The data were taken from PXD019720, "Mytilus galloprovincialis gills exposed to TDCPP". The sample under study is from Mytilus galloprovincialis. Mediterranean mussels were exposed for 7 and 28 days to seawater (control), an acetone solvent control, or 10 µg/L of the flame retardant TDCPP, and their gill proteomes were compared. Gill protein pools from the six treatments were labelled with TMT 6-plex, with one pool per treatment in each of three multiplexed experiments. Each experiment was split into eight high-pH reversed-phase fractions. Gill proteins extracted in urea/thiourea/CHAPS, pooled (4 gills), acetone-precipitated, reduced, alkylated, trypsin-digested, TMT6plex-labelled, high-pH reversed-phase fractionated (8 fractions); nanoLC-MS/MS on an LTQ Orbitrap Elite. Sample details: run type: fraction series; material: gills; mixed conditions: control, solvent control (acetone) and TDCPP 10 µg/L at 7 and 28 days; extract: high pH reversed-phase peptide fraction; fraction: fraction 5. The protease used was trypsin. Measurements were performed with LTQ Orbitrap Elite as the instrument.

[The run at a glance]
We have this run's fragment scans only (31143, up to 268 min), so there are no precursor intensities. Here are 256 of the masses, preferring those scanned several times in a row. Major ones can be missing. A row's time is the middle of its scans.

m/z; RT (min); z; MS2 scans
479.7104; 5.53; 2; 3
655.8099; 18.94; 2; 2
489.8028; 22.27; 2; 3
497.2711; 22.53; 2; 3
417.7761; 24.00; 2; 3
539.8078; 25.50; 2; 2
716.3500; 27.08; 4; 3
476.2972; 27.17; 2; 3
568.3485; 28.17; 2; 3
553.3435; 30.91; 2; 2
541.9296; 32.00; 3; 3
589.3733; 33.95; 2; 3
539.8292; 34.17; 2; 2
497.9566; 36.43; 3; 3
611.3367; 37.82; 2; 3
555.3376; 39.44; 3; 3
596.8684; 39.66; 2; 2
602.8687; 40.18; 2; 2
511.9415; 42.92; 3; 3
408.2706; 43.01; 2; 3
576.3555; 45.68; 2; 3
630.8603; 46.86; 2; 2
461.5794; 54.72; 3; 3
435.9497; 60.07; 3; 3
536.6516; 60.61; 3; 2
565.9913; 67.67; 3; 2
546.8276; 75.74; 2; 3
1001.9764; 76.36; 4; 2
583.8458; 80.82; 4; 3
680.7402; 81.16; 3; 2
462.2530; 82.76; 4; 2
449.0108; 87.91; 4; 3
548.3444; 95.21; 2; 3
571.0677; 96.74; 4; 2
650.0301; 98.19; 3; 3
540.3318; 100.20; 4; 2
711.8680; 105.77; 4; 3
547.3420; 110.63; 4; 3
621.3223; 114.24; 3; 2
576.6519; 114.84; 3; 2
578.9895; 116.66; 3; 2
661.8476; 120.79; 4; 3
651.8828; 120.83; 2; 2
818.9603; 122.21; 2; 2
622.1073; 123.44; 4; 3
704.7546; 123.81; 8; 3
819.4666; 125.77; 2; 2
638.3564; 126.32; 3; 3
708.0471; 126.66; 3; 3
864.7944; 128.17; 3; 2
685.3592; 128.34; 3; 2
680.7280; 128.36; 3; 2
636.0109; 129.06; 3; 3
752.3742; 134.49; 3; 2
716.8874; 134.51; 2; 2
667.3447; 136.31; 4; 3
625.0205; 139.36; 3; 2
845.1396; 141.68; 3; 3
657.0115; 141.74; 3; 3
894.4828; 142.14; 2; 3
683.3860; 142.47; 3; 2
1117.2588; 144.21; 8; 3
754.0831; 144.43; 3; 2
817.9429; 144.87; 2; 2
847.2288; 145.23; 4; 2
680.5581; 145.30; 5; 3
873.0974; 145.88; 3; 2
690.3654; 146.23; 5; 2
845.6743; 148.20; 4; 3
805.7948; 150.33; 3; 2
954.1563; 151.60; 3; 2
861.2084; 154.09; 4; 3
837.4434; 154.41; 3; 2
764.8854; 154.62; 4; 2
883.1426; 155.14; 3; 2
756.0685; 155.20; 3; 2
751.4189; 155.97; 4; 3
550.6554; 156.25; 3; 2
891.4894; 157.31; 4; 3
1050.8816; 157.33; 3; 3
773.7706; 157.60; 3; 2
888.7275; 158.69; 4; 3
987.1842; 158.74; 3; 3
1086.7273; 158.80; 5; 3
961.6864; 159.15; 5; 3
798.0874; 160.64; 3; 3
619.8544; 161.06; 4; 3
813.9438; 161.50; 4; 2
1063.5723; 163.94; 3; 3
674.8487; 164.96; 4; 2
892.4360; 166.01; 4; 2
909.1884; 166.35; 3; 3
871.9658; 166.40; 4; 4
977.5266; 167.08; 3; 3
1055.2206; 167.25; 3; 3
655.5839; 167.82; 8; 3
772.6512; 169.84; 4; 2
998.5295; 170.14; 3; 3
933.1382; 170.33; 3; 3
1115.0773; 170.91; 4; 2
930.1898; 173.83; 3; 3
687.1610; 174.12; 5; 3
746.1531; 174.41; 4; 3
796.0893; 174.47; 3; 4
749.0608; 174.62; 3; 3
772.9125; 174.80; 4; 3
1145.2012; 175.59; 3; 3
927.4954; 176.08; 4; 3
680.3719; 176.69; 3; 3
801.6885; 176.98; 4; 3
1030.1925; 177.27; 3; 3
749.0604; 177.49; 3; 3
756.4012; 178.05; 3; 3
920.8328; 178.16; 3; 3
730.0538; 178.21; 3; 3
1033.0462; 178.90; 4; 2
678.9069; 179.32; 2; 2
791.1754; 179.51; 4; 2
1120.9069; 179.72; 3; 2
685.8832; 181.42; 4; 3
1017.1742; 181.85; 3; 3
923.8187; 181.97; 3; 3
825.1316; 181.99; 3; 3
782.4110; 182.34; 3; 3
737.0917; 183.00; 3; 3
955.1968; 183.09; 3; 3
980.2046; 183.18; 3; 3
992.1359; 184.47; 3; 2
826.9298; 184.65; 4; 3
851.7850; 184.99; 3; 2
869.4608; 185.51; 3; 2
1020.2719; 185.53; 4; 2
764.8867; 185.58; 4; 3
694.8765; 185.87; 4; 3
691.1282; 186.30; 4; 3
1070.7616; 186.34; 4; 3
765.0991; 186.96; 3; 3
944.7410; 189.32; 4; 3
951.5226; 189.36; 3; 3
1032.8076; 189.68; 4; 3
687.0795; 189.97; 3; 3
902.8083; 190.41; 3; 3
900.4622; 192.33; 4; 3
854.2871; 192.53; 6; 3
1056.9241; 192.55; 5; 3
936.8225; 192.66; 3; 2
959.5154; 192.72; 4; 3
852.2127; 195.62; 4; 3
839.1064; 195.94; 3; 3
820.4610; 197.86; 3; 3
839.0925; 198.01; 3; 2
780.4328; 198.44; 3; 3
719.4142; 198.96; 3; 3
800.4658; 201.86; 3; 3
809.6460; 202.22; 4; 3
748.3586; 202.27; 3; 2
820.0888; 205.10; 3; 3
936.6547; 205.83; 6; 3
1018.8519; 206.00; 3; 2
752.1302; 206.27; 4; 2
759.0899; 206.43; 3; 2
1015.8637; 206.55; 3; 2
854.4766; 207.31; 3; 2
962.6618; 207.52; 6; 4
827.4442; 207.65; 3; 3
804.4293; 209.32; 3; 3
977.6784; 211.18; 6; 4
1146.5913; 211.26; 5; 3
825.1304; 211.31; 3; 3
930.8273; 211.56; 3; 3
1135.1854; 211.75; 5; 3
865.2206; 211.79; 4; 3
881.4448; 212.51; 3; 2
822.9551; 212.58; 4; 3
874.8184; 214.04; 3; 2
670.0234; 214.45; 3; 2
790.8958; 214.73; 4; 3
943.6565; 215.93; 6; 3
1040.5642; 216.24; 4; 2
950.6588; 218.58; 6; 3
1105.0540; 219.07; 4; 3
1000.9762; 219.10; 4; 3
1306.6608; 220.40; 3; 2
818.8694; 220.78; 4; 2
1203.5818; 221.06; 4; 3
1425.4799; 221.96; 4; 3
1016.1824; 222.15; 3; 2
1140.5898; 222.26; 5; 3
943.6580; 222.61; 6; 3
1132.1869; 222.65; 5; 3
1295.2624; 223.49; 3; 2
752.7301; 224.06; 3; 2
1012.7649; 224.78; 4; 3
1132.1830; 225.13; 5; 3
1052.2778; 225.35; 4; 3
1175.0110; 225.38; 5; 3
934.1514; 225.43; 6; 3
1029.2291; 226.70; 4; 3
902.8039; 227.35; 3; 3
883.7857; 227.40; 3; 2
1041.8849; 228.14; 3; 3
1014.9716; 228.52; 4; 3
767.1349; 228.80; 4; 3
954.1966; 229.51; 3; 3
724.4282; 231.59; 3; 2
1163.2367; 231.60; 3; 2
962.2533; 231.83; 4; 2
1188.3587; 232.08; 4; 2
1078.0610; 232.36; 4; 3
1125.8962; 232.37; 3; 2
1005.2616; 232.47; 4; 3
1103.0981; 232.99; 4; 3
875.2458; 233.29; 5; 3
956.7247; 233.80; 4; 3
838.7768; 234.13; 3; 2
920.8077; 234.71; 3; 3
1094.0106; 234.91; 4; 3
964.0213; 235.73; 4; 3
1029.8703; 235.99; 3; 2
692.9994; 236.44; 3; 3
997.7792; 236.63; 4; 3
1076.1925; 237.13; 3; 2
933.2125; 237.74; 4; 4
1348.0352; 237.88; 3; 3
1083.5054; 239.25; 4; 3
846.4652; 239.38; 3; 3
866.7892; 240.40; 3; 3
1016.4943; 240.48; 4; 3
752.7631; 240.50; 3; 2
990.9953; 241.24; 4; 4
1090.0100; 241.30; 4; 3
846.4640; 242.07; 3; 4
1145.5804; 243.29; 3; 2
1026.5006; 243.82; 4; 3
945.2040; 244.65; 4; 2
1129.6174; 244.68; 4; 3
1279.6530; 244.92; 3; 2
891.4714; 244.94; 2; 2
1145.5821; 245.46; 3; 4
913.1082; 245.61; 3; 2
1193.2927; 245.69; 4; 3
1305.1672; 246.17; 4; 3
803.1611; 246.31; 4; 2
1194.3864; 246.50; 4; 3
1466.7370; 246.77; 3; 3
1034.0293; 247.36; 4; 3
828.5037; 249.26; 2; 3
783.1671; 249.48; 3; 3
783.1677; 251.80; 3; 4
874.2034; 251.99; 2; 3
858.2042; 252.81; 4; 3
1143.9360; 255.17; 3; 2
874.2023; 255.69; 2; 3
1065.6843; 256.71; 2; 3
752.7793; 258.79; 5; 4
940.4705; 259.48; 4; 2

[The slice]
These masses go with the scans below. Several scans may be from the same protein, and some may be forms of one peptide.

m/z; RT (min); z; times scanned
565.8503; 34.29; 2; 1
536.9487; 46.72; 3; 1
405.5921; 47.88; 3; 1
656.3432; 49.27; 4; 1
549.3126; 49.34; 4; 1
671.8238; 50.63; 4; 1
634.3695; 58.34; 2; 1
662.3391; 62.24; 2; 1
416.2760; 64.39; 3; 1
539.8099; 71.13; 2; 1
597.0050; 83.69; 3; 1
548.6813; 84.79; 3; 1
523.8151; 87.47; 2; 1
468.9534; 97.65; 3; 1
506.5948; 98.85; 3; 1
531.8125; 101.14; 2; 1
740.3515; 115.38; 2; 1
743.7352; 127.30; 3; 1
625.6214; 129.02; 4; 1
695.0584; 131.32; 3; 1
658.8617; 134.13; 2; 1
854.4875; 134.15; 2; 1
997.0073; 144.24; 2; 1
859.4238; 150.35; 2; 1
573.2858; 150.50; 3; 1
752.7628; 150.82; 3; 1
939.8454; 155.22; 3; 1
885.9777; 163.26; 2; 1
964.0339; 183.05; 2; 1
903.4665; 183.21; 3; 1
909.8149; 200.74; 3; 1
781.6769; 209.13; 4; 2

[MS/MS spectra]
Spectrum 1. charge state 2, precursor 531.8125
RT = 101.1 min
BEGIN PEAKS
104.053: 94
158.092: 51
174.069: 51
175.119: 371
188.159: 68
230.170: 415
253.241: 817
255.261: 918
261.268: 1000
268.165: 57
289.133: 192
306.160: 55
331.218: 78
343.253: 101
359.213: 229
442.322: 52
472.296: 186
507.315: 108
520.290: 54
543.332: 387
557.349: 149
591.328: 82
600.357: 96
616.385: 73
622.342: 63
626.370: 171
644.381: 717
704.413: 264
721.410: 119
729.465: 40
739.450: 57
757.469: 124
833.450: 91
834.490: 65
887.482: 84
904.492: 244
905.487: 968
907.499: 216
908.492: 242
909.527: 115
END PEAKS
Putative IDs:
1. (tmt)-ELATIMR (confidence 0.99)
From: Sulfhydryl light chain (MGAL_10B060942, A0A8B6HJD5)
Ion assignments: y1 +R = 175.119 | y2 +M = 306.160 | y4 +TI = 520.290 | y5 +A = 591.328 | y6 +L = 704.413 | b1 +(tmt)-E = 359.213 | b2 +L = 472.296 | b3 +A = 543.332 | b4 +T = 644.381 | b5 +I = 757.469 | y1-NH3 = 158.092 | y2-NH3 = 289.133 | b4-H2O = 626.370 | b5-H2O = 739.450 | a1 = 331.218 | a4 = 616.385 | Imm-M = 104.053 | whole tag = 230.170

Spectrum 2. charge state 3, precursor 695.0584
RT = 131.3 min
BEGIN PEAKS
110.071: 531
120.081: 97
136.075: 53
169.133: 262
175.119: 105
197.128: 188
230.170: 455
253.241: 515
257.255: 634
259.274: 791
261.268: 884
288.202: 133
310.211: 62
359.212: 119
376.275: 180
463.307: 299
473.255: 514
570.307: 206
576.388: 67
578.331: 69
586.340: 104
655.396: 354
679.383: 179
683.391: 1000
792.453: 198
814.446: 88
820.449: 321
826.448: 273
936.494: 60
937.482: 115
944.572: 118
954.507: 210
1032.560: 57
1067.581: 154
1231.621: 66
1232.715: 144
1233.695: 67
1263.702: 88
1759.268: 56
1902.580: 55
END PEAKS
Putative IDs:
1. (tmt)-ENPLHPVLQFTDSK(tmt) (confidence 0.99)
From: CARD domain-containing protein (MGAL_10B000820, A0A8B6F939)
Ion assignments: y1 +K(tmt) = 376.275 | y2 +S = 463.307 | y3 +D = 578.331 | y4 +T = 679.383 | y5 +F = 826.448 | y6 +Q = 954.507 | y9 +PVL = 1263.702 | b1 +(tmt)-E = 359.212 | b2 +N = 473.255 | b3 +P = 570.307 | b4 +L = 683.391 | b5 +H = 820.449 | y6-H2O = 936.494 | y6-NH3 = 937.482 | a4 = 655.396 | a5 = 792.453 | int PV-CO = 169.133 | int PV = 197.128 | int PVL = 310.211 | Imm-H = 110.071 | Imm-F = 120.081 | whole tag = 230.170

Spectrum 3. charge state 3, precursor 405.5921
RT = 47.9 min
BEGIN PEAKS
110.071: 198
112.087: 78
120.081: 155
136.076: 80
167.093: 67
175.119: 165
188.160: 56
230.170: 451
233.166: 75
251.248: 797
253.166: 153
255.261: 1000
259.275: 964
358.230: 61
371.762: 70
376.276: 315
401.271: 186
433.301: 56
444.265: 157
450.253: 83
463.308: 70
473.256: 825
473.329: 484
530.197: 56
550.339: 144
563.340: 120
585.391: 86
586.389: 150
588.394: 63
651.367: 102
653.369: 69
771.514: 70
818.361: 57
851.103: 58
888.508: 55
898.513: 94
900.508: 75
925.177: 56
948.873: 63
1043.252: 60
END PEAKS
Putative IDs:
1. (tmt)-AGDIRPK(tmt) (confidence 0.90)
From: Tetratricopeptide repeat protein 21B (MGAL_10B014274, A0A8B6CXN1)
Ion assignments: y1 +K(tmt) = 376.276 | y2 +P = 473.329 | y4²⁺ +IR = 371.762 | b2 +(tmt)-AG = 358.230 | b3 +D = 473.256 | Imm-R-NH3 = 112.087 | whole tag = 230.170

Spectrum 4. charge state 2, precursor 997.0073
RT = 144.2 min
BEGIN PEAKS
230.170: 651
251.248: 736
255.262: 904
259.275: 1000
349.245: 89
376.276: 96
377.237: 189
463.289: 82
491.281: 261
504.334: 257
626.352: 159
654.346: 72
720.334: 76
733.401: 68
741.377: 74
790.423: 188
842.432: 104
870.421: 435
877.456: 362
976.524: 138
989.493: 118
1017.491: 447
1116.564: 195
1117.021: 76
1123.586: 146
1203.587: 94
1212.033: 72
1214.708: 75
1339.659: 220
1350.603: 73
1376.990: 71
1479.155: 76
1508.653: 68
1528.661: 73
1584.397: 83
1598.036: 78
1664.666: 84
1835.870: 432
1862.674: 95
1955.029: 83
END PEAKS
Putative IDs:
1. (tmt)-FNYSEFVSGGGDQK(tmt) (confidence 0.99)
From: Cilia- and flagella-associated protein 52 (MGAL_10B001366, A0A8B6F1U6)
Ion assignments: y1 +K(tmt) = 376.276 | y2 +Q = 504.334 | y5 +GGD = 733.401 | y6 +G = 790.423 | y7 +S = 877.456 | y8 +V = 976.524 | y9 +F = 1123.586 | y11 +SE = 1339.659 | b1 +(tmt)-F = 377.237 | b2 +N = 491.281 | b3 +Y = 654.346 | b4 +S = 741.377 | b5 +E = 870.421 | b6 +F = 1017.491 | b7 +V = 1116.564 | b8 +S = 1203.587 | a1 = 349.245 | a2 = 463.289 | a3 = 626.352 | a6 = 989.493 | whole tag = 230.170

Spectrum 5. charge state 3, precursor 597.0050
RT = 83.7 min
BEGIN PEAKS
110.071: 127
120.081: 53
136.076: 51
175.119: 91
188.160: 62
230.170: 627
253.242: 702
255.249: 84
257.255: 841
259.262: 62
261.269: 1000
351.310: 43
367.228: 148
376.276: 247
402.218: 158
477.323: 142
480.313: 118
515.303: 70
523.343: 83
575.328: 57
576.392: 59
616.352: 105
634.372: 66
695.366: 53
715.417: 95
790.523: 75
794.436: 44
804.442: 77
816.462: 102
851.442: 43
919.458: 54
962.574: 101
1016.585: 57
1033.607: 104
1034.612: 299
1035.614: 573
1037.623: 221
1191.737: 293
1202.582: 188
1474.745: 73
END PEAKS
Putative IDs:
1. (tmt)-QHEAVITFGGSGK(tmt) (confidence 0.90)
From: VWFD domain-containing protein (MGAL_10B092382A, A0A8B6HNF8)
Ion assignments: y1 +K(tmt) = 376.276 | y5 = 634.372 | b4 = 695.366 | b5 +V = 794.436 | y5-H2O = 616.352 | Imm-H = 110.071 | Imm-F = 120.081 | whole tag = 230.170

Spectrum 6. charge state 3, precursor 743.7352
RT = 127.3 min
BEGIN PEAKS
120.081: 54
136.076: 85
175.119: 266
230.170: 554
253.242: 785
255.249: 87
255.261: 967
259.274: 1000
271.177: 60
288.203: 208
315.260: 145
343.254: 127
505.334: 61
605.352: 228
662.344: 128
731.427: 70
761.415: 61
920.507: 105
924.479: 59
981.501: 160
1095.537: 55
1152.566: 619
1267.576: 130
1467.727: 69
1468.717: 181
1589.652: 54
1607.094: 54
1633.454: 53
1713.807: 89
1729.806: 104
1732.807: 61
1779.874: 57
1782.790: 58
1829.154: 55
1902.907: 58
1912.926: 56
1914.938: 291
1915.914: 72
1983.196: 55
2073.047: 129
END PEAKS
Putative IDs:
1. (tmt)-IFDK(tmt)DGNGYVSASELR (confidence 0.99)
From: Sulfhydryl light chain (MGAL_10B060942, A0A8B6HJD5)
Ion assignments: y1 +R = 175.119 | y2 +L = 288.203 | y6 = 662.344 | y7 +V = 761.415 | y8 +Y = 924.479 | y9 +G = 981.501 | y10 +N = 1095.537 | y11 +G = 1152.566 | b1 +(tmt)-I = 343.254 | b3 +FD = 605.352 | y2-NH3 = 271.177 | a1 = 315.260 | Imm-F = 120.081 | Imm-Y = 136.076 | whole tag = 230.170

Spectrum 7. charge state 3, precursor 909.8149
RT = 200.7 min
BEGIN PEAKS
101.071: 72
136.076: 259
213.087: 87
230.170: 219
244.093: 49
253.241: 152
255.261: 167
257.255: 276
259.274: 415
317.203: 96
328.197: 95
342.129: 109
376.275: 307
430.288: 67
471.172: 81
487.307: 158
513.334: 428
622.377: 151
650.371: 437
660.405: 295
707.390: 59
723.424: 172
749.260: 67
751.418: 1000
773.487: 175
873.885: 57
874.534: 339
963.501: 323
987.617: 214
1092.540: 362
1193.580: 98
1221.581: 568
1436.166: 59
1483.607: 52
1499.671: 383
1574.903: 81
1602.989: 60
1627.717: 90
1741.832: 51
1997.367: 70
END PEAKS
Putative IDs:
1. (tmt)-SIGYTPDEEYDQLITLFHK(tmt) (confidence 0.99)
From: aralkylamine N-acetyltransferase (MGAL_10B090245, A0A8B6CE05)
Ion assignments: y1 +K(tmt) = 376.275 | y2 +H = 513.334 | y3 +F = 660.405 | y4 +L = 773.487 | y5 +T = 874.534 | y6 +I = 987.617 | b1 +(tmt)-S = 317.203 | b2 +I = 430.288 | b3 +G = 487.307 | b4 +Y = 650.371 | b5 +T = 751.418 | b7 +PD = 963.501 | b8 +E = 1092.540 | b9 +E = 1221.581 | b11 +YD = 1499.671 | b12 +Q = 1627.717 | a4 = 622.377 | a5 = 723.424 | a9 = 1193.580 | int PD = 213.087 | int DQ = 244.093 | int PDE = 342.129 | int PDEE = 471.172 | int PDEEYD = 749.260 | Imm-Q = 101.071 | Imm-Y = 136.076 | whole tag = 230.170

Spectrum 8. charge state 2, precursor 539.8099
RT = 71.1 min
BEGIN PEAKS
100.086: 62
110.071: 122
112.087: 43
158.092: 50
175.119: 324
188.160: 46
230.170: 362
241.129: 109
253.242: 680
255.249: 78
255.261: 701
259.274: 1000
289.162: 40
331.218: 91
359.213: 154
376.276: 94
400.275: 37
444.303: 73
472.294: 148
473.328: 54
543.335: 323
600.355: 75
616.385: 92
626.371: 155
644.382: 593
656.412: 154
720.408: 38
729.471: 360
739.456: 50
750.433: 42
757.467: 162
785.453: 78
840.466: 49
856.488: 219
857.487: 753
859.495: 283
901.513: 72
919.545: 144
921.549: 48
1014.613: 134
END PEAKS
Against scan 1, the neutral mass is about 15.99 Da heavier. Recurring here: that scan's b1, b2, b3, b4, b5 and y1. Moved by the same mass: scan 1's y6 to 720.408.
Putative IDs:
1. (tmt)-ELATIM(ox)R (confidence 0.99)
From: Sulfhydryl light chain (MGAL_10B060942, A0A8B6HJD5)
Ion assignments: y1 +R = 175.119 | y6 = 720.408 | b1 +(tmt)-E = 359.213 | b2 +L = 472.294 | b3 +A = 543.335 | b4 +T = 644.382 | b5 +I = 757.467 | y1-NH3 = 158.092 | y6-CH4SO = 656.412 | b4-H2O = 626.371 | b5-H2O = 739.456 | a1 = 331.218 | a2 = 444.303 | a4 = 616.385 | a5 = 729.471 | Imm-R-NH3 = 112.087 | whole tag = 230.170

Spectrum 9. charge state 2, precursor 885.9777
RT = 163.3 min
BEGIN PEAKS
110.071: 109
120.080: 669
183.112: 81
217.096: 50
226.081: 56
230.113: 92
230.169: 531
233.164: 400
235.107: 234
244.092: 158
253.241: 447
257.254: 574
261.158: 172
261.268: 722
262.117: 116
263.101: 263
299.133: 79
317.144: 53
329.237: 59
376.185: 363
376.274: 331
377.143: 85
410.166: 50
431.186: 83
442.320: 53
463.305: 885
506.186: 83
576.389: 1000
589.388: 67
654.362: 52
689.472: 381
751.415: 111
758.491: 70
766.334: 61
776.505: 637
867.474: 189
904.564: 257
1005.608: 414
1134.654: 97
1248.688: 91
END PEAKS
Putative IDs:
1. LFDFNETQSIISK(tmt) (confidence 0.99)
From: Sulfhydryl light chain (MGAL_10B060942, A0A8B6HJD5)
Ion assignments: y1 +K(tmt) = 376.274 | y2 +S = 463.305 | y3 +I = 576.389 | y4 +I = 689.472 | y5 +S = 776.505 | y6 +Q = 904.564 | y7 +T = 1005.608 | y8 +E = 1134.654 | y9 +N = 1248.688 | b2 +LF = 261.158 | b3 +D = 376.185 | b6 +FNE = 766.334 | y5-H2O = 758.491 | a2 = 233.164 | int NE-H2O = 226.081 | int TQ = 230.113 | int FD-CO = 235.107 | int NE = 244.092 | int FN = 262.117 | int FD = 263.101 | int TQS-H2O = 299.133 | int TQS = 317.144 | int DFN = 377.143 | int FDF = 410.166 | int DFNE = 506.186 | Imm-F = 120.080 | whole tag = 230.169

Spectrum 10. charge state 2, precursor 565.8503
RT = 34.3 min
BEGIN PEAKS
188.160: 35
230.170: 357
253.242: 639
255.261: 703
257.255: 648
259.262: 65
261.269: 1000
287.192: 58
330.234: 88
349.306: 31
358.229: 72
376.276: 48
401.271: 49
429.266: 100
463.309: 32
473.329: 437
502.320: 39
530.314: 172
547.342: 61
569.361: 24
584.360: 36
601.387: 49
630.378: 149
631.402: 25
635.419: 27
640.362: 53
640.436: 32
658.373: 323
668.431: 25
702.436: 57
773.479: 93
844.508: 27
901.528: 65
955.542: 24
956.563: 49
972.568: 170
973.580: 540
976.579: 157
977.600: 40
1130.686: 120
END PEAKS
Putative IDs:
1. (tmt)-GAATQPK(tmt) (confidence 0.99)
From: Apoptotic chromatin condensation inducer in the nucleus (MGAL_10B081084, A0A8B6DJZ2)
Ion assignments: y1 +K(tmt) = 376.276 | y2 +P = 473.329 | y3 +Q = 601.387 | y4 +T = 702.436 | y5 +A = 773.479 | y6 +A = 844.508 | b1 +(tmt)-G = 287.192 | b2 +A = 358.229 | b3 +A = 429.266 | b4 +T = 530.314 | b5 +Q = 658.373 | y3-NH3 = 584.360 | b5-H2O = 640.362 | a2 = 330.234 | a3 = 401.271 | a4 = 502.320 | a5 = 630.378 | whole tag = 230.170

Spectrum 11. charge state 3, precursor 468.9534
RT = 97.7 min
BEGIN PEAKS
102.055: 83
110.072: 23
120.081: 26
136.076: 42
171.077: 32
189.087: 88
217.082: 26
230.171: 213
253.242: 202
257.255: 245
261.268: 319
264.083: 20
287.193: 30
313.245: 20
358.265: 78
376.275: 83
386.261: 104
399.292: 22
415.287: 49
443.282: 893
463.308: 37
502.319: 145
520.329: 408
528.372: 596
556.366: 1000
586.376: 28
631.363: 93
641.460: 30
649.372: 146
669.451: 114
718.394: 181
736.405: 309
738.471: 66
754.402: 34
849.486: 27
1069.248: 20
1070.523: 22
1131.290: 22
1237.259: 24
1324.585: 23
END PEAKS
Putative IDs:
1. (tmt)-VNLLSTDGK(tmt) (confidence 0.90)
From: B box-type domain-containing protein (MGAL_10B001800, A0A8B6GFC5)
Ion assignments: y1 +K(tmt) = 376.275 | y4 +TDG = 649.372 | y5 +S = 736.405 | y6 +L = 849.486 | b2 +(tmt)-VN = 443.282 | b3 +L = 556.366 | b4 +L = 669.451 | y1-H2O = 358.265 | y4-H2O = 631.363 | y5-H2O = 718.394 | b5-H2O = 738.471 | a2 = 415.287 | a3 = 528.372 | a4 = 641.460 | int ST-H2O = 171.077 | int ST = 189.087 | int TD = 217.082 | whole tag = 230.171

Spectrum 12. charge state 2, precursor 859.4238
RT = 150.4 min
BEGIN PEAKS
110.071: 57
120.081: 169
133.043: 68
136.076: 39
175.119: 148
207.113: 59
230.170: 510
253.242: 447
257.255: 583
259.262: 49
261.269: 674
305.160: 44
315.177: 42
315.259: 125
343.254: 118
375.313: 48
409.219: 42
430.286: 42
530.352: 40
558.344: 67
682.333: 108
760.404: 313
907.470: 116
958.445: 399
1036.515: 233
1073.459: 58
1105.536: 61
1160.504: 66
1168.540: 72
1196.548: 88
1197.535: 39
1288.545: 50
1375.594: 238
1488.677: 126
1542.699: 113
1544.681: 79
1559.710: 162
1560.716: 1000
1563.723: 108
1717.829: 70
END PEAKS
Putative IDs:
1. (tmt)-LSQSDFEC(cam)ISFR (confidence 0.99)
From: Alpha-galactosidase (MGAL_10B030164, A0A8B6FIB0)
Ion assignments: y1 +R = 175.119 | y3 +SF = 409.219 | y5 +C(cam)I = 682.333 | y7 +FE = 958.445 | y9 +SD = 1160.504 | y11 +SQ = 1375.594 | b1 +(tmt)-L = 343.254 | b2 +S = 430.286 | b3 +Q = 558.344 | b5 +SD = 760.404 | b6 +F = 907.470 | b7 +E = 1036.515 | b8 +C(cam) = 1196.548 | y2-NH3 = 305.160 | a1 = 315.259 | a3 = 530.352 | precursor = 1717.829 | Imm-F = 120.081 | Imm-C(cam) = 133.043 | whole tag = 230.170

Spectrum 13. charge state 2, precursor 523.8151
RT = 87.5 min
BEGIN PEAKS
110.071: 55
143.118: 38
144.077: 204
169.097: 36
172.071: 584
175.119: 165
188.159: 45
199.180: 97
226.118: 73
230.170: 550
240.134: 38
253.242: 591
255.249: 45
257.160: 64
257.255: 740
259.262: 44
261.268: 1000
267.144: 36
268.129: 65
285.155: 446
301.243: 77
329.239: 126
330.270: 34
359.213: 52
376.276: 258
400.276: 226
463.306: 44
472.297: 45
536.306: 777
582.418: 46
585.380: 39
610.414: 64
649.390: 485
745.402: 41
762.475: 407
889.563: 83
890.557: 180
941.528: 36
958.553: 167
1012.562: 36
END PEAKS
Putative IDs:
1. NGILIC(cam)K(tmt) (confidence 0.98)
From: Plastin-3 (MGAL_10B016256, A0A8B6C763)
Ion assignments: y1 +K(tmt) = 376.276 | y2 +C(cam) = 536.306 | y3 +I = 649.390 | y4 +L = 762.475 | b2 +NG = 172.071 | b3 +I = 285.155 | b3-H2O = 267.144 | b3-NH3 = 268.129 | a2 = 144.077 | a3 = 257.160 | whole tag = 230.170

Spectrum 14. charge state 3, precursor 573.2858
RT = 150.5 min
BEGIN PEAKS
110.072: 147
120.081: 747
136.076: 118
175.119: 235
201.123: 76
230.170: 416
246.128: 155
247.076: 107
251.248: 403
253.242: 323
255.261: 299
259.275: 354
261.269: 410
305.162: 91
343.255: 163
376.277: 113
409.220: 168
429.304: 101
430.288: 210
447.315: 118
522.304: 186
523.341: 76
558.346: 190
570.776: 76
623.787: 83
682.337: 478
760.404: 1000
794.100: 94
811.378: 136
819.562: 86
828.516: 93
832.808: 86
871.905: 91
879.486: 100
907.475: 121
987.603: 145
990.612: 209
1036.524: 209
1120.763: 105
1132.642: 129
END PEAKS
Same neutral mass as scan 12, in a different charge state and at about the same time. Shared peaks include that scan's b2, b3, b5, b6, b7, y1, y3 and y5.
Putative IDs:
1. (tmt)-LSQSDFEC(cam)ISFR (confidence 0.99)
From: Alpha-galactosidase (MGAL_10B030164, A0A8B6FIB0)
Ion assignments: y1 +R = 175.119 | y3 +SF = 409.220 | y4 +I = 522.304 | y5 +C(cam) = 682.337 | y6 +E = 811.378 | b1 +(tmt)-L = 343.255 | b2 +S = 430.288 | b3 +Q = 558.346 | b5 +SD = 760.404 | b6 +F = 907.475 | b7 +E = 1036.524 | y2-NH3 = 305.162 | int IS = 201.123 | Imm-F = 120.081 | whole tag = 230.170

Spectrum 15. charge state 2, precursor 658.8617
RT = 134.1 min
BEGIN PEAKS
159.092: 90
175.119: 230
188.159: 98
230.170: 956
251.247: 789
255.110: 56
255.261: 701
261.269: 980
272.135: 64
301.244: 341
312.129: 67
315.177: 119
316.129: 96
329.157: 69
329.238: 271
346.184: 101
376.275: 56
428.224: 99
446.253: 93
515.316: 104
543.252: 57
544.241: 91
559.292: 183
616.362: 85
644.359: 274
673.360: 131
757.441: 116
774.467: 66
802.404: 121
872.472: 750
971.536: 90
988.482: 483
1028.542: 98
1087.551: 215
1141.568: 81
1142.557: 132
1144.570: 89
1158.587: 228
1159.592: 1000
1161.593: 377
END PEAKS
Putative IDs:
1. (tmt)-VWELDVGNR (confidence 0.99)
From: Cilia- and flagella-associated protein 52 (MGAL_10B001366, A0A8B6F1U6)
Ion assignments: y1 +R = 175.119 | y3 +GN = 346.184 | y6 +LDV = 673.360 | y7 +E = 802.404 | y8 +W = 988.482 | b1 +(tmt)-V = 329.238 | b2 +W = 515.316 | b3 +E = 644.359 | b4 +L = 757.441 | b5 +D = 872.472 | b6 +V = 971.536 | y2-NH3 = 272.135 | y3-NH3 = 329.157 | y4-NH3 = 428.224 | y5-NH3 = 543.252 | a1 = 301.244 | a3 = 616.362 | int WELD = 544.241 | Imm-W = 159.092 | whole tag = 230.170

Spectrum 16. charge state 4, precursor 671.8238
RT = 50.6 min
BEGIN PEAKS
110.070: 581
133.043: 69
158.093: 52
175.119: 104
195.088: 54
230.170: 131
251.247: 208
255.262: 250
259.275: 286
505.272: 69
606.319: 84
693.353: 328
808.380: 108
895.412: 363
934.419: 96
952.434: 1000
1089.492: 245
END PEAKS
Putative IDs:
1. (tmt)-FGK(tmt)DNTENAC(cam)HGSDSTTSAAR (confidence 0.90)
From: Nucleoside-diphosphate kinase (MGAL_10B068071, A0A8B6C6M3)
Ion assignments: y1 +R = 175.119 | y5 = 505.272 | y6 +T = 606.319 | y7 +S = 693.353 | y8 +D = 808.380 | y9 +S = 895.412 | y10 +G = 952.434 | y11 +H = 1089.492 | y1-NH3 = 158.093 | y10-H2O = 934.419 | int HG = 195.088 | Imm-H = 110.070 | Imm-C(cam) = 133.043 | whole tag = 230.170

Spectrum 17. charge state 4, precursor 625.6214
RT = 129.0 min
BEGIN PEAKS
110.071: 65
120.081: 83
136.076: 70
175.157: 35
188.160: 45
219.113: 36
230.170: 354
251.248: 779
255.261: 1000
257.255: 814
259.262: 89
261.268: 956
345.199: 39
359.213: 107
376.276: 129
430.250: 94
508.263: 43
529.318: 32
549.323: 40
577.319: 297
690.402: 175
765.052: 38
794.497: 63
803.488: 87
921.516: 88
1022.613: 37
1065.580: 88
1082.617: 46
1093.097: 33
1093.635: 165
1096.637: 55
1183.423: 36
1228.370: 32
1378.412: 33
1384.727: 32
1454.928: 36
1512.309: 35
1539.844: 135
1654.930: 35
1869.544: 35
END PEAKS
Putative IDs:
1. (tmt)-EAFIIFDK(tmt)DNDK(tmt)K(tmt) (confidence 0.99)
From: Sulfhydryl light chain (MGAL_10B060942, A0A8B6HJD5)
Ion assignments: y1 +K(tmt) = 376.276 | b1 +(tmt)-E = 359.213 | b2 +A = 430.250 | b3 +F = 577.319 | b4 +I = 690.402 | b5 +I = 803.488 | b7 +FD = 1065.580 | a3 = 549.323 | Imm-F = 120.081 | whole tag = 230.170

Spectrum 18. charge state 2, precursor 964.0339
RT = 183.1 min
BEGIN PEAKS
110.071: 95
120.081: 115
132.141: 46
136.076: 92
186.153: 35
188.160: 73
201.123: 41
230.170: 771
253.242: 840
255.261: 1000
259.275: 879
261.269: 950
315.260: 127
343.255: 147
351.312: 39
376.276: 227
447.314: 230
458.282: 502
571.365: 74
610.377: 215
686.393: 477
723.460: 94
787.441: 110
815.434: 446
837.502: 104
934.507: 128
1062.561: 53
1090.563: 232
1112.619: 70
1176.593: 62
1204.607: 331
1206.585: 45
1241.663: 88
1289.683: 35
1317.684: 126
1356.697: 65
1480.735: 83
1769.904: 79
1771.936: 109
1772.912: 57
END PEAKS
Putative IDs:
1. (tmt)-LDIDEFQNLYAK(tmt) (confidence 0.99)
From: Plastin-3 (MGAL_10B016256, A0A8B6C763)
Ion assignments: y1 +K(tmt) = 376.276 | y2 +A = 447.314 | y3 +Y = 610.377 | y4 +L = 723.460 | y5 +N = 837.502 | y8 +EFQ = 1241.663 | y9 +D = 1356.697 | b1 +(tmt)-L = 343.255 | b2 +D = 458.282 | b3 +I = 571.365 | b4 +D = 686.393 | b5 +E = 815.434 | b7 +FQ = 1090.563 | b8 +N = 1204.607 | b9 +L = 1317.684 | a1 = 315.260 | a5 = 787.441 | a7 = 1062.561 | Imm-F = 120.081 | Imm-Y = 136.076 | whole tag = 230.170

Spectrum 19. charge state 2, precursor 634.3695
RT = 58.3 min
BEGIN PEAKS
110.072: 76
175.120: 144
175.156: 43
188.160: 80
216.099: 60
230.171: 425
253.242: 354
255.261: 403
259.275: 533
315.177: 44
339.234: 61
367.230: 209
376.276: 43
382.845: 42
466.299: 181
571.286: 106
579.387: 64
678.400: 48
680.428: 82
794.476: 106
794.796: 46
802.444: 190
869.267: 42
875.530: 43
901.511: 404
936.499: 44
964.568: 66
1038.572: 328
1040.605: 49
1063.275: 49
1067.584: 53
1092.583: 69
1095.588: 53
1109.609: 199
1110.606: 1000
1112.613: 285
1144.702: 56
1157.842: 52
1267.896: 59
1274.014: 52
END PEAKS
Putative IDs:
1. (tmt)-HVLTNLGER (confidence 0.99)
From: Sulfhydryl light chain (MGAL_10B060942, A0A8B6HJD5)
Ion assignments: y1 +R = 175.120 | y7 = 802.444 | y8 +V = 901.511 | b1 +(tmt)-H = 367.230 | b2 +V = 466.299 | b3 +L = 579.387 | b4 +T = 680.428 | b5 +N = 794.476 | y5-NH3 = 571.286 | a1 = 339.234 | Imm-H = 110.072 | whole tag = 230.171

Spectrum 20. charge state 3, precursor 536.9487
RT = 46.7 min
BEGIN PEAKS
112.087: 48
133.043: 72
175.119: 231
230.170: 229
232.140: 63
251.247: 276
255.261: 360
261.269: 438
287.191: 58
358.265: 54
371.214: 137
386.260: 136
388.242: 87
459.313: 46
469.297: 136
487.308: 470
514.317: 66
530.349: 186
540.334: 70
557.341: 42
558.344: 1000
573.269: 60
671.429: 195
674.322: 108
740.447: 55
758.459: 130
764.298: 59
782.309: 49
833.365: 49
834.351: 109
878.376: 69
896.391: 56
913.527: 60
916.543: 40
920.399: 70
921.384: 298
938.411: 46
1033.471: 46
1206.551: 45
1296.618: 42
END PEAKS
Putative IDs:
1. (tmt)-GVTAISC(cam)TSDGRR (confidence 0.98)
From: Cilia- and flagella-associated protein 52 (MGAL_10B001366, A0A8B6F1U6)
Ion assignments: y1 +R = 175.119 | y3 +GR = 388.242 | y8 = 938.411 | b1 +(tmt)-G = 287.191 | b2 +V = 386.260 | b3 +T = 487.308 | b4 +A = 558.344 | b5 +I = 671.429 | b6 +S = 758.459 | y3-NH3 = 371.214 | y5-NH3 = 573.269 | y6-NH3 = 674.322 | y7-H2O = 833.365 | y7-NH3 = 834.351 | y8-H2O = 920.399 | y8-NH3 = 921.384 | y11-NH3 = 1206.551 | b3-H2O = 469.297 | b4-H2O = 540.334 | b6-H2O = 740.447 | a2 = 358.265 | a3 = 459.313 | a4 = 530.349 | Imm-R-NH3 = 112.087 | Imm-C(cam) = 133.043 | whole tag = 230.170

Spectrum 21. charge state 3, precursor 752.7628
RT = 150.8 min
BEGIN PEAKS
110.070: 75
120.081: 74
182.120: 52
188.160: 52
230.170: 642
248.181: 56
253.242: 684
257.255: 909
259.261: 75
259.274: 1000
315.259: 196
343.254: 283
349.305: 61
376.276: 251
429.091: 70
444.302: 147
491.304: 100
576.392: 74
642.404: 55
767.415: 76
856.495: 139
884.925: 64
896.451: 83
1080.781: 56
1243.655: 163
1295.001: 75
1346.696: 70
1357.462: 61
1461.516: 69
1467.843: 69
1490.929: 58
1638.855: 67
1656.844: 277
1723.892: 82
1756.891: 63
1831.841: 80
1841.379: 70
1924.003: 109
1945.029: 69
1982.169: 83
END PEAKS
Putative IDs:
1. (tmt)-ITPTVDFK(tmt)EFEDK(tmt) (confidence 0.99)
From: N-acyl-aliphatic-L-amino acid amidohydrolase (MGAL_10B072487, A0A8B6CSM8)
Ion assignments: y1 +K(tmt) = 376.276 | y2 +D = 491.304 | y4 +FE = 767.415 | y5 +E = 896.451 | b1 +(tmt)-I = 343.254 | b2 +T = 444.302 | b4 +PT = 642.404 | b6 +VD = 856.495 | a1 = 315.259 | Imm-F = 120.081 | whole tag = 230.170

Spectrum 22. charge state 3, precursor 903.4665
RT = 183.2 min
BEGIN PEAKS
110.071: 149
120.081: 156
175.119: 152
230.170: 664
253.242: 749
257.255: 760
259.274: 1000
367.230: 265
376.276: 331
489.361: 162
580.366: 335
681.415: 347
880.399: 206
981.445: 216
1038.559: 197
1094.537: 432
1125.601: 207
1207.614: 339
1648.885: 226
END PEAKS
Putative IDs:
1. (tmt)-HPEGDDTLLQFTSDELTGFK(tmt) (confidence 0.99)
From: Alpha-galactosidase (MGAL_10B030164, A0A8B6FIB0)
Ion assignments: y1 +K(tmt) = 376.276 | y3 +GF = 580.366 | y4 +T = 681.415 | y7 +DEL = 1038.559 | y8 +S = 1125.601 | b1 +(tmt)-H = 367.230 | b6 = 880.399 | b7 +T = 981.445 | b8 +L = 1094.537 | b9 +L = 1207.614 | Imm-H = 110.071 | Imm-F = 120.081 | whole tag = 230.170

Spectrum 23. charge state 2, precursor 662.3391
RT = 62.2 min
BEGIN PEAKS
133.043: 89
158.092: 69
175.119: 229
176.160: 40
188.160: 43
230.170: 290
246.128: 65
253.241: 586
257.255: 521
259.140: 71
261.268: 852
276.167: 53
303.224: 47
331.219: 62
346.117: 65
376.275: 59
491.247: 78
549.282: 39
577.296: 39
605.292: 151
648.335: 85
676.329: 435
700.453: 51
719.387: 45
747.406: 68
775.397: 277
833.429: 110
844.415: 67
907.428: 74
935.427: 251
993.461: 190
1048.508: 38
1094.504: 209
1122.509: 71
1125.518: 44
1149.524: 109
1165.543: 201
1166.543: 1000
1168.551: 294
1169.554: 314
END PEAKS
Putative IDs:
1. (tmt)-TC(cam)NAVC(cam)ITR (confidence 0.99)
From: Cilia- and flagella-associated protein 52 (MGAL_10B001366, A0A8B6F1U6)
Ion assignments: y1 +R = 175.119 | y2 +T = 276.167 | y4 +C(cam)I = 549.282 | y6 +AV = 719.387 | y7 +N = 833.429 | y8 +C(cam) = 993.461 | b1 +(tmt)-T = 331.219 | b2 +C(cam) = 491.247 | b3 +N = 605.292 | b4 +A = 676.329 | b5 +V = 775.397 | b6 +C(cam) = 935.427 | b7 +I = 1048.508 | y1-NH3 = 158.092 | y2-NH3 = 259.140 | a1 = 303.224 | a3 = 577.296 | a4 = 648.335 | a5 = 747.406 | a6 = 907.428 | int C(cam)NA = 346.117 | Imm-C(cam) = 133.043 | whole tag = 230.170

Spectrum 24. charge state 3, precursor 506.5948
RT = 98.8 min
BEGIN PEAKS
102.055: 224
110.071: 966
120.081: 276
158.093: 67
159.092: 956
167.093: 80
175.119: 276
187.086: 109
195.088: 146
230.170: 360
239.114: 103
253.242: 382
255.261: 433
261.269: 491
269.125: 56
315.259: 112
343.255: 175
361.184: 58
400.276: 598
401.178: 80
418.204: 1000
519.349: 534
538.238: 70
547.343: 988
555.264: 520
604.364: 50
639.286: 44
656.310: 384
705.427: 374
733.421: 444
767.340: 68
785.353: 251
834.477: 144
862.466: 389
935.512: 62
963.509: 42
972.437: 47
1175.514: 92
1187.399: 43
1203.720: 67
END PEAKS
Putative IDs:
1. (tmt)-IGFWETHGGER (confidence 0.99)
From: Cilia- and flagella-associated protein 52 (MGAL_10B001366, A0A8B6F1U6)
Ion assignments: y1 +R = 175.119 | y3 +GE = 361.184 | y4 +G = 418.204 | y5 +H = 555.264 | y6 +T = 656.310 | y7 +E = 785.353 | y10 +GFW = 1175.514 | b1 +(tmt)-I = 343.255 | b2 +G = 400.276 | b3 +F = 547.343 | b4 +W = 733.421 | b5 +E = 862.466 | b6 +T = 963.509 | y1-NH3 = 158.093 | y4-NH3 = 401.178 | y5-NH3 = 538.238 | y6-NH3 = 639.286 | y7-H2O = 767.340 | a1 = 315.259 | a3 = 519.349 | a4 = 705.427 | a5 = 834.477 | a6 = 935.512 | int HG-CO = 167.093 | int HG = 195.088 | int TH = 239.114 | Imm-E = 102.055 | Imm-H = 110.071 | Imm-F = 120.081 | Imm-W = 159.092 | whole tag = 230.170

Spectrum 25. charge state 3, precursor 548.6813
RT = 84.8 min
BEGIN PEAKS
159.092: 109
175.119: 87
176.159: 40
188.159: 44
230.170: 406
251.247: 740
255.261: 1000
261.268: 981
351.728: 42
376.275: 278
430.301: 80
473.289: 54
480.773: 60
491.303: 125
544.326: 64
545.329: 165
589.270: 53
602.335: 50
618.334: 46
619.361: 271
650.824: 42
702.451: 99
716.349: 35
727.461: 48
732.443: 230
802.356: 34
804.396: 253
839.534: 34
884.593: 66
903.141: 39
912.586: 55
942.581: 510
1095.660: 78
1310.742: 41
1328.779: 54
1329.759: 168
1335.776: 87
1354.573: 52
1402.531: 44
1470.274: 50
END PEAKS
Putative IDs:
1. (tmt)-K(tmt)DPILQDK(tmt) (confidence 0.99)
From: Alpha-galactosidase (MGAL_10B030164, A0A8B6FIB0)
Ion assignments: y1 +K(tmt) = 376.275 | y2 +D = 491.303 | y3 +Q = 619.361 | y4 +L = 732.443 | y6 +PI = 942.581 | b2 +(tmt)-K(tmt)D = 702.451 | b2²⁺ = 351.728 | b4 +PI = 912.586 | y2-H2O = 473.289 | y3-NH3 = 602.335 | a4 = 884.593 | whole tag = 230.170

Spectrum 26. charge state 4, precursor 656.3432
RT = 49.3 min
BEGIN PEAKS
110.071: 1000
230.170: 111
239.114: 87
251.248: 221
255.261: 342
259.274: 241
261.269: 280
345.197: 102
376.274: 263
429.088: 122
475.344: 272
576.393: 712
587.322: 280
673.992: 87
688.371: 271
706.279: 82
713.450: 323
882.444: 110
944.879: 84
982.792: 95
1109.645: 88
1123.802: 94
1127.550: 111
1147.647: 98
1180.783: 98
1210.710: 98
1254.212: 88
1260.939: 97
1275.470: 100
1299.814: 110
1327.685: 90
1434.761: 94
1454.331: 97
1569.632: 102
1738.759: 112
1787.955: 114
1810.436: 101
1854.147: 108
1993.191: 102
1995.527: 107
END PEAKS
Putative IDs:
1. (tmt)-DIETHGGTSHASVEGTTHTVK(tmt) (confidence 0.90)
From: Plastin-3 (MGAL_10B016256, A0A8B6C763)
Ion assignments: y1 +K(tmt) = 376.274 | y2 +V = 475.344 | y3 +T = 576.393 | y4 +H = 713.450 | b1 +(tmt)-D = 345.197 | b3 +IE = 587.322 | b4 +T = 688.371 | b6 +HG = 882.444 | b9 +GTS = 1127.550 | int TH = 239.114 | Imm-H = 110.071 | whole tag = 230.170

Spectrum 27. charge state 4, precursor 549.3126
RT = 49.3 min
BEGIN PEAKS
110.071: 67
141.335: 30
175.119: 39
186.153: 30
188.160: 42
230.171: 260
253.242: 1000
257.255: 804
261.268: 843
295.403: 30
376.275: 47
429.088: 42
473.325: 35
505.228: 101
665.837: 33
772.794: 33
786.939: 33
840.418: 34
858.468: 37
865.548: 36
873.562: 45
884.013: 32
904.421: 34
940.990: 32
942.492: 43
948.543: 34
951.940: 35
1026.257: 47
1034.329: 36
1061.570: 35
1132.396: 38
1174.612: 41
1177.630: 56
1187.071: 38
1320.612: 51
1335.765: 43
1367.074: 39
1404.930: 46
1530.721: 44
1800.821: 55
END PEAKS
Putative IDs: no reliable match

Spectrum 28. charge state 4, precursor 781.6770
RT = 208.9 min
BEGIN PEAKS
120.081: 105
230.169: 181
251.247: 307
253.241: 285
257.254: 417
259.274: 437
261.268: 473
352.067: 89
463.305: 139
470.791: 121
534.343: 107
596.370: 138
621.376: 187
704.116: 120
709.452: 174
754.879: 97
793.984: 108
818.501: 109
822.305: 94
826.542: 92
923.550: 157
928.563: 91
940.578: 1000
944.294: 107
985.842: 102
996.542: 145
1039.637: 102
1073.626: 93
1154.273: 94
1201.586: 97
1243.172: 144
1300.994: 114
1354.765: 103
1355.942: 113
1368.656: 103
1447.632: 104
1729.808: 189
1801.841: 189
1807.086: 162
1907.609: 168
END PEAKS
Putative IDs:
1. (tmt)-RLNIVDVQADINEFDRDFLSASK(tmt) (confidence 0.90)
From: Uncharacterized protein (MGAL_10B041089, A0A8B6EN31)
Ion assignments: y2 +SK(tmt) = 463.305 | y3 +A = 534.343 | y4 +S = 621.376 | y7 +DFL = 996.542 | b6 = 940.578 | b6²⁺ = 470.791 | b7 +V = 1039.637 | b3-NH3 = 596.370 | b4-NH3 = 709.452 | b6-NH3 = 923.550 | Imm-F = 120.081 | whole tag = 230.169

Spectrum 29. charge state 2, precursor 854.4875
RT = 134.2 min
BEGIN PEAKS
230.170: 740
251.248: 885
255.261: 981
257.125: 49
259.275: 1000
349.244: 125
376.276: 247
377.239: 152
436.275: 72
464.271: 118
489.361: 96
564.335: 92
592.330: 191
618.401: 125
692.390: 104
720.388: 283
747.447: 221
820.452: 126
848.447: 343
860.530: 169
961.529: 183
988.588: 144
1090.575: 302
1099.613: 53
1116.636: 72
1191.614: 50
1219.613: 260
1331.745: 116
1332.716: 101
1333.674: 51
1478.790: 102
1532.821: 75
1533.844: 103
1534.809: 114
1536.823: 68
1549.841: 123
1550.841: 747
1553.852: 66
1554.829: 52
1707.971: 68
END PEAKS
Putative IDs:
1. (tmt)-FSQQQLEELK(tmt) (confidence 0.99)
From: Sulfhydryl light chain (MGAL_10B060942, A0A8B6HJD5)
Ion assignments: y1 +K(tmt) = 376.276 | y2 +L = 489.361 | y3 +E = 618.401 | y4 +E = 747.447 | y5 +L = 860.530 | y6 +Q = 988.588 | y9 +SQQ = 1331.745 | b1 +(tmt)-F = 377.239 | b2 +S = 464.271 | b3 +Q = 592.330 | b4 +Q = 720.388 | b5 +Q = 848.447 | b6 +L = 961.529 | b7 +E = 1090.575 | b8 +E = 1219.613 | y7-NH3 = 1099.613 | a1 = 349.244 | a2 = 436.275 | a3 = 564.335 | a4 = 692.390 | a5 = 820.452 | a8 = 1191.614 | precursor = 1707.971 | whole tag = 230.170

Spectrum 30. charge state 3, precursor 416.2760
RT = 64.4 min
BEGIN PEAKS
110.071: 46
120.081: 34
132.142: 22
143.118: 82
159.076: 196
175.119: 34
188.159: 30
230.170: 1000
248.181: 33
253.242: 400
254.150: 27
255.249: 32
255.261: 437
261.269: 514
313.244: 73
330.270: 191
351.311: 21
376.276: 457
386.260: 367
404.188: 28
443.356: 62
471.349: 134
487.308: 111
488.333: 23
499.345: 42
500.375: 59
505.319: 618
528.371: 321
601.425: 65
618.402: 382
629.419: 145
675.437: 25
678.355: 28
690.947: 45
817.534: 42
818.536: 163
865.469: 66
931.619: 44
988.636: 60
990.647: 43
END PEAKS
Putative IDs:
1. TGLK(tmt)IEK(tmt) (confidence 0.98)
From: Cilia- and flagella-associated protein 52 (MGAL_10B001366, A0A8B6F1U6)
Ion assignments: y1 +K(tmt) = 376.276 | y2 +E = 505.319 | y3 +I = 618.402 | y4²⁺ +K(tmt) = 488.333 | b2 +TG = 159.076 | b4 +LK(tmt) = 629.419 | y2-H2O = 487.308 | b3-H2O = 254.150 | a4 = 601.425 | int GLK(tmt) = 528.371 | whole tag = 230.170

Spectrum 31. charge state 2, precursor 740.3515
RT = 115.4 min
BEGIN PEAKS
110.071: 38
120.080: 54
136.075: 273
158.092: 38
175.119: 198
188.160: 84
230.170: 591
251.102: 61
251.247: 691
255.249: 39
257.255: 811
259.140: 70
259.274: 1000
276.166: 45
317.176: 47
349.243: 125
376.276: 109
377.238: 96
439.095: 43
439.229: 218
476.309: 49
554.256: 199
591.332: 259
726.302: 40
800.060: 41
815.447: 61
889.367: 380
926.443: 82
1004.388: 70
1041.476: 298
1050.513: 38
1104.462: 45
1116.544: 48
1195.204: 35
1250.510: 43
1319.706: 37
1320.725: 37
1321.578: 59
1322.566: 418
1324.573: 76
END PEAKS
Putative IDs:
1. (tmt)-FVDYGDDYTR (confidence 0.99)
From: Nucleoside-diphosphate kinase (MGAL_10B068071, A0A8B6C6M3)
Ion assignments: y1 +R = 175.119 | y2 +T = 276.166 | y3 +Y = 439.229 | y4 +D = 554.256 | y6 +GD = 726.302 | y7 +Y = 889.367 | y8 +D = 1004.388 | b1 +(tmt)-F = 377.238 | b2 +V = 476.309 | b3 +D = 591.332 | b6 +YGD = 926.443 | b7 +D = 1041.476 | y1-NH3 = 158.092 | y2-NH3 = 259.140 | a1 = 349.243 | Imm-F = 120.080 | Imm-Y = 136.075 | whole tag = 230.170

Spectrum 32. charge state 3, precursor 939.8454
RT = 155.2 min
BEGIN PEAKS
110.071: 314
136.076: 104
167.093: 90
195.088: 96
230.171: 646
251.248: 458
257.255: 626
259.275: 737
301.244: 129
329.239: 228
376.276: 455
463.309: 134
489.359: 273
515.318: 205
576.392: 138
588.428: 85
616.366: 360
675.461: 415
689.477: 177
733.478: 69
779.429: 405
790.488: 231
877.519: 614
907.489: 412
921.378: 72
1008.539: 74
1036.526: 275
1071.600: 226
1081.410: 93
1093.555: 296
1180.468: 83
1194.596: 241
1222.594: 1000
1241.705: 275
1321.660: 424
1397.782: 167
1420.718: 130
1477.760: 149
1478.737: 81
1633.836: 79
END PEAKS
Putative IDs:
1. (tmt)-VWTYQEGEVVGVGIGHSDSVIK(tmt) (confidence 0.99)
From: Cilia- and flagella-associated protein 52 (MGAL_10B001366, A0A8B6F1U6)
Ion assignments: y1 +K(tmt) = 376.276 | y2 +I = 489.359 | y3 +V = 588.428 | y4 +S = 675.461 | y5 +D = 790.488 | y6 +S = 877.519 | y8 +GH = 1071.600 | y10 +GI = 1241.705 | b1 +(tmt)-V = 329.239 | b2 +W = 515.318 | b3 +T = 616.366 | b4 +Y = 779.429 | b5 +Q = 907.489 | b6 +E = 1036.526 | b7 +G = 1093.555 | b8 +E = 1222.594 | b9 +V = 1321.660 | b11 +VG = 1477.760 | b13 +VG = 1633.836 | a1 = 301.244 | a6 = 1008.539 | a8 = 1194.596 | int GH-CO = 167.093 | int GH = 195.088 | Imm-H = 110.071 | Imm-Y = 136.076 | whole tag = 230.171
Looks chimeric with: (tmt)-EAESC(cam)DC(cam)VQGFQLTHSLGGGTGAGM(ox)GTLLISK(tmt)/4 at m/z 939.72, with y2 = 463.309 | y3 = 576.392 | y4 = 689.477 | b6 = 921.378 | b7 = 1081.410

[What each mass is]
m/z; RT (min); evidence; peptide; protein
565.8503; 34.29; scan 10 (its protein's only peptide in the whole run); (tmt)-GAATQPK(tmt); Apoptotic chromatin condensation inducer in the nucleus (A0A8B6DJZ2) (rests on one peptide)
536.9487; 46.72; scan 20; (tmt)-GVTAISC(cam)TSDGRR; Cilia- and flagella-associated protein 52 (A0A8B6F1U6)
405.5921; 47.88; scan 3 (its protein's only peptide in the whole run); (tmt)-AGDIRPK(tmt); Tetratricopeptide repeat protein 21B (A0A8B6CXN1) (rests on one peptide)
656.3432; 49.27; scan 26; (tmt)-DIETHGGTSHASVEGTTHTVK(tmt); Plastin-3 (A0A8B6C763)
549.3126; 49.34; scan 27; unlabelled; -
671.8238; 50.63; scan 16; (tmt)-FGK(tmt)DNTENAC(cam)HGSDSTTSAAR; Nucleoside-diphosphate kinase (A0A8B6C6M3)
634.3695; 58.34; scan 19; (tmt)-HVLTNLGER; Sulfhydryl light chain (A0A8B6HJD5)
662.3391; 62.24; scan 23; (tmt)-TC(cam)NAVC(cam)ITR; Cilia- and flagella-associated protein 52 (A0A8B6F1U6)
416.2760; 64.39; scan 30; TGLK(tmt)IEK(tmt); Cilia- and flagella-associated protein 52 (A0A8B6F1U6)
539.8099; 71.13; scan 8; (tmt)-ELATIM(ox)R; Sulfhydryl light chain (A0A8B6HJD5)
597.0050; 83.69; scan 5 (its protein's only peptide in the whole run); (tmt)-QHEAVITFGGSGK(tmt); VWFD domain-containing protein (A0A8B6HNF8) (rests on one peptide)
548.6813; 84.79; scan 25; (tmt)-K(tmt)DPILQDK(tmt); Alpha-galactosidase (A0A8B6FIB0)
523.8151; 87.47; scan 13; NGILIC(cam)K(tmt); Plastin-3 (A0A8B6C763)
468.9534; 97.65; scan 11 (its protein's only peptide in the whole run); (tmt)-VNLLSTDGK(tmt); B box-type domain-containing protein (A0A8B6GFC5) (rests on one peptide)
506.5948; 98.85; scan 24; (tmt)-IGFWETHGGER; Cilia- and flagella-associated protein 52 (A0A8B6F1U6)
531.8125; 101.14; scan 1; (tmt)-ELATIMR; Sulfhydryl light chain (A0A8B6HJD5)
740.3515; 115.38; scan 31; (tmt)-FVDYGDDYTR; Nucleoside-diphosphate kinase (A0A8B6C6M3)
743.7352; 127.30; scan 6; (tmt)-IFDK(tmt)DGNGYVSASELR; Sulfhydryl light chain (A0A8B6HJD5)
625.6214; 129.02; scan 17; (tmt)-EAFIIFDK(tmt)DNDK(tmt)K(tmt); Sulfhydryl light chain (A0A8B6HJD5)
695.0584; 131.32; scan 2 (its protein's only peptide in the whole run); (tmt)-ENPLHPVLQFTDSK(tmt); CARD domain-containing protein (A0A8B6F939) (rests on one peptide)
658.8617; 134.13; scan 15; (tmt)-VWELDVGNR; Cilia- and flagella-associated protein 52 (A0A8B6F1U6)
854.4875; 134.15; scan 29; (tmt)-FSQQQLEELK(tmt); Sulfhydryl light chain (A0A8B6HJD5)
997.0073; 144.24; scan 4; (tmt)-FNYSEFVSGGGDQK(tmt); Cilia- and flagella-associated protein 52 (A0A8B6F1U6)
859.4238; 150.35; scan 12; (tmt)-LSQSDFEC(cam)ISFR; Alpha-galactosidase (A0A8B6FIB0)
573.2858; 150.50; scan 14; (tmt)-LSQSDFEC(cam)ISFR; Alpha-galactosidase (A0A8B6FIB0)
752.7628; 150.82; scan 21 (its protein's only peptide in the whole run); (tmt)-ITPTVDFK(tmt)EFEDK(tmt); N-acyl-aliphatic-L-amino acid amidohydrolase (A0A8B6CSM8) (rests on one peptide)
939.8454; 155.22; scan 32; (tmt)-VWTYQEGEVVGVGIGHSDSVIK(tmt); Cilia- and flagella-associated protein 52 (A0A8B6F1U6)
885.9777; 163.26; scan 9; LFDFNETQSIISK(tmt); Sulfhydryl light chain (A0A8B6HJD5)
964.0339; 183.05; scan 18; (tmt)-LDIDEFQNLYAK(tmt); Plastin-3 (A0A8B6C763)
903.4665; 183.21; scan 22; (tmt)-HPEGDDTLLQFTSDELTGFK(tmt); Alpha-galactosidase (A0A8B6FIB0)
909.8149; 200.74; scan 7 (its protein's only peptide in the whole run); (tmt)-SIGYTPDEEYDQLITLFHK(tmt); aralkylamine N-acetyltransferase (A0A8B6CE05) (rests on one peptide)
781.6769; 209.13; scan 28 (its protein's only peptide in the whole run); (tmt)-RLNIVDVQADINEFDRDFLSASK(tmt); Uncharacterized protein (A0A8B6EN31) (rests on one peptide)

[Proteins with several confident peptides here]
- Scans 1, 6, 8, 9, 17, 19 and 29: 6 peptides of Sulfhydryl light chain (MGAL_10B060942, A0A8B6HJD5). These scans cover residues 4-26, 31-37, 63-75 and 92-116 of its 254 residues.
- Scans 4, 15, 20, 23, 24, 30 and 32: 7 peptides of Cilia- and flagella-associated protein 52 (MGAL_10B001366, A0A8B6F1U6). These scans cover residues 182-190, 332-345, 351-357, 418-426, 465-477, 581-591 and 626-647 of its 677 residues.
- Scans 12, 14, 22 and 25: 3 peptides of Alpha-galactosidase (MGAL_10B030164, A0A8B6FIB0). These scans cover residues 36-55, 61-72 and 118-125 of its 595 residues.
- Scans 13, 18 and 26: 3 peptides of Plastin-3 (MGAL_10B016256, A0A8B6C763). These scans cover residues 68-79, 99-119 and 159-165 of its 623 residues.
- Scans 16 and 31: 2 peptides of Nucleoside-diphosphate kinase (MGAL_10B068071, A0A8B6C6M3). These scans cover residues 76-85 and 197-217 of its 378 residues.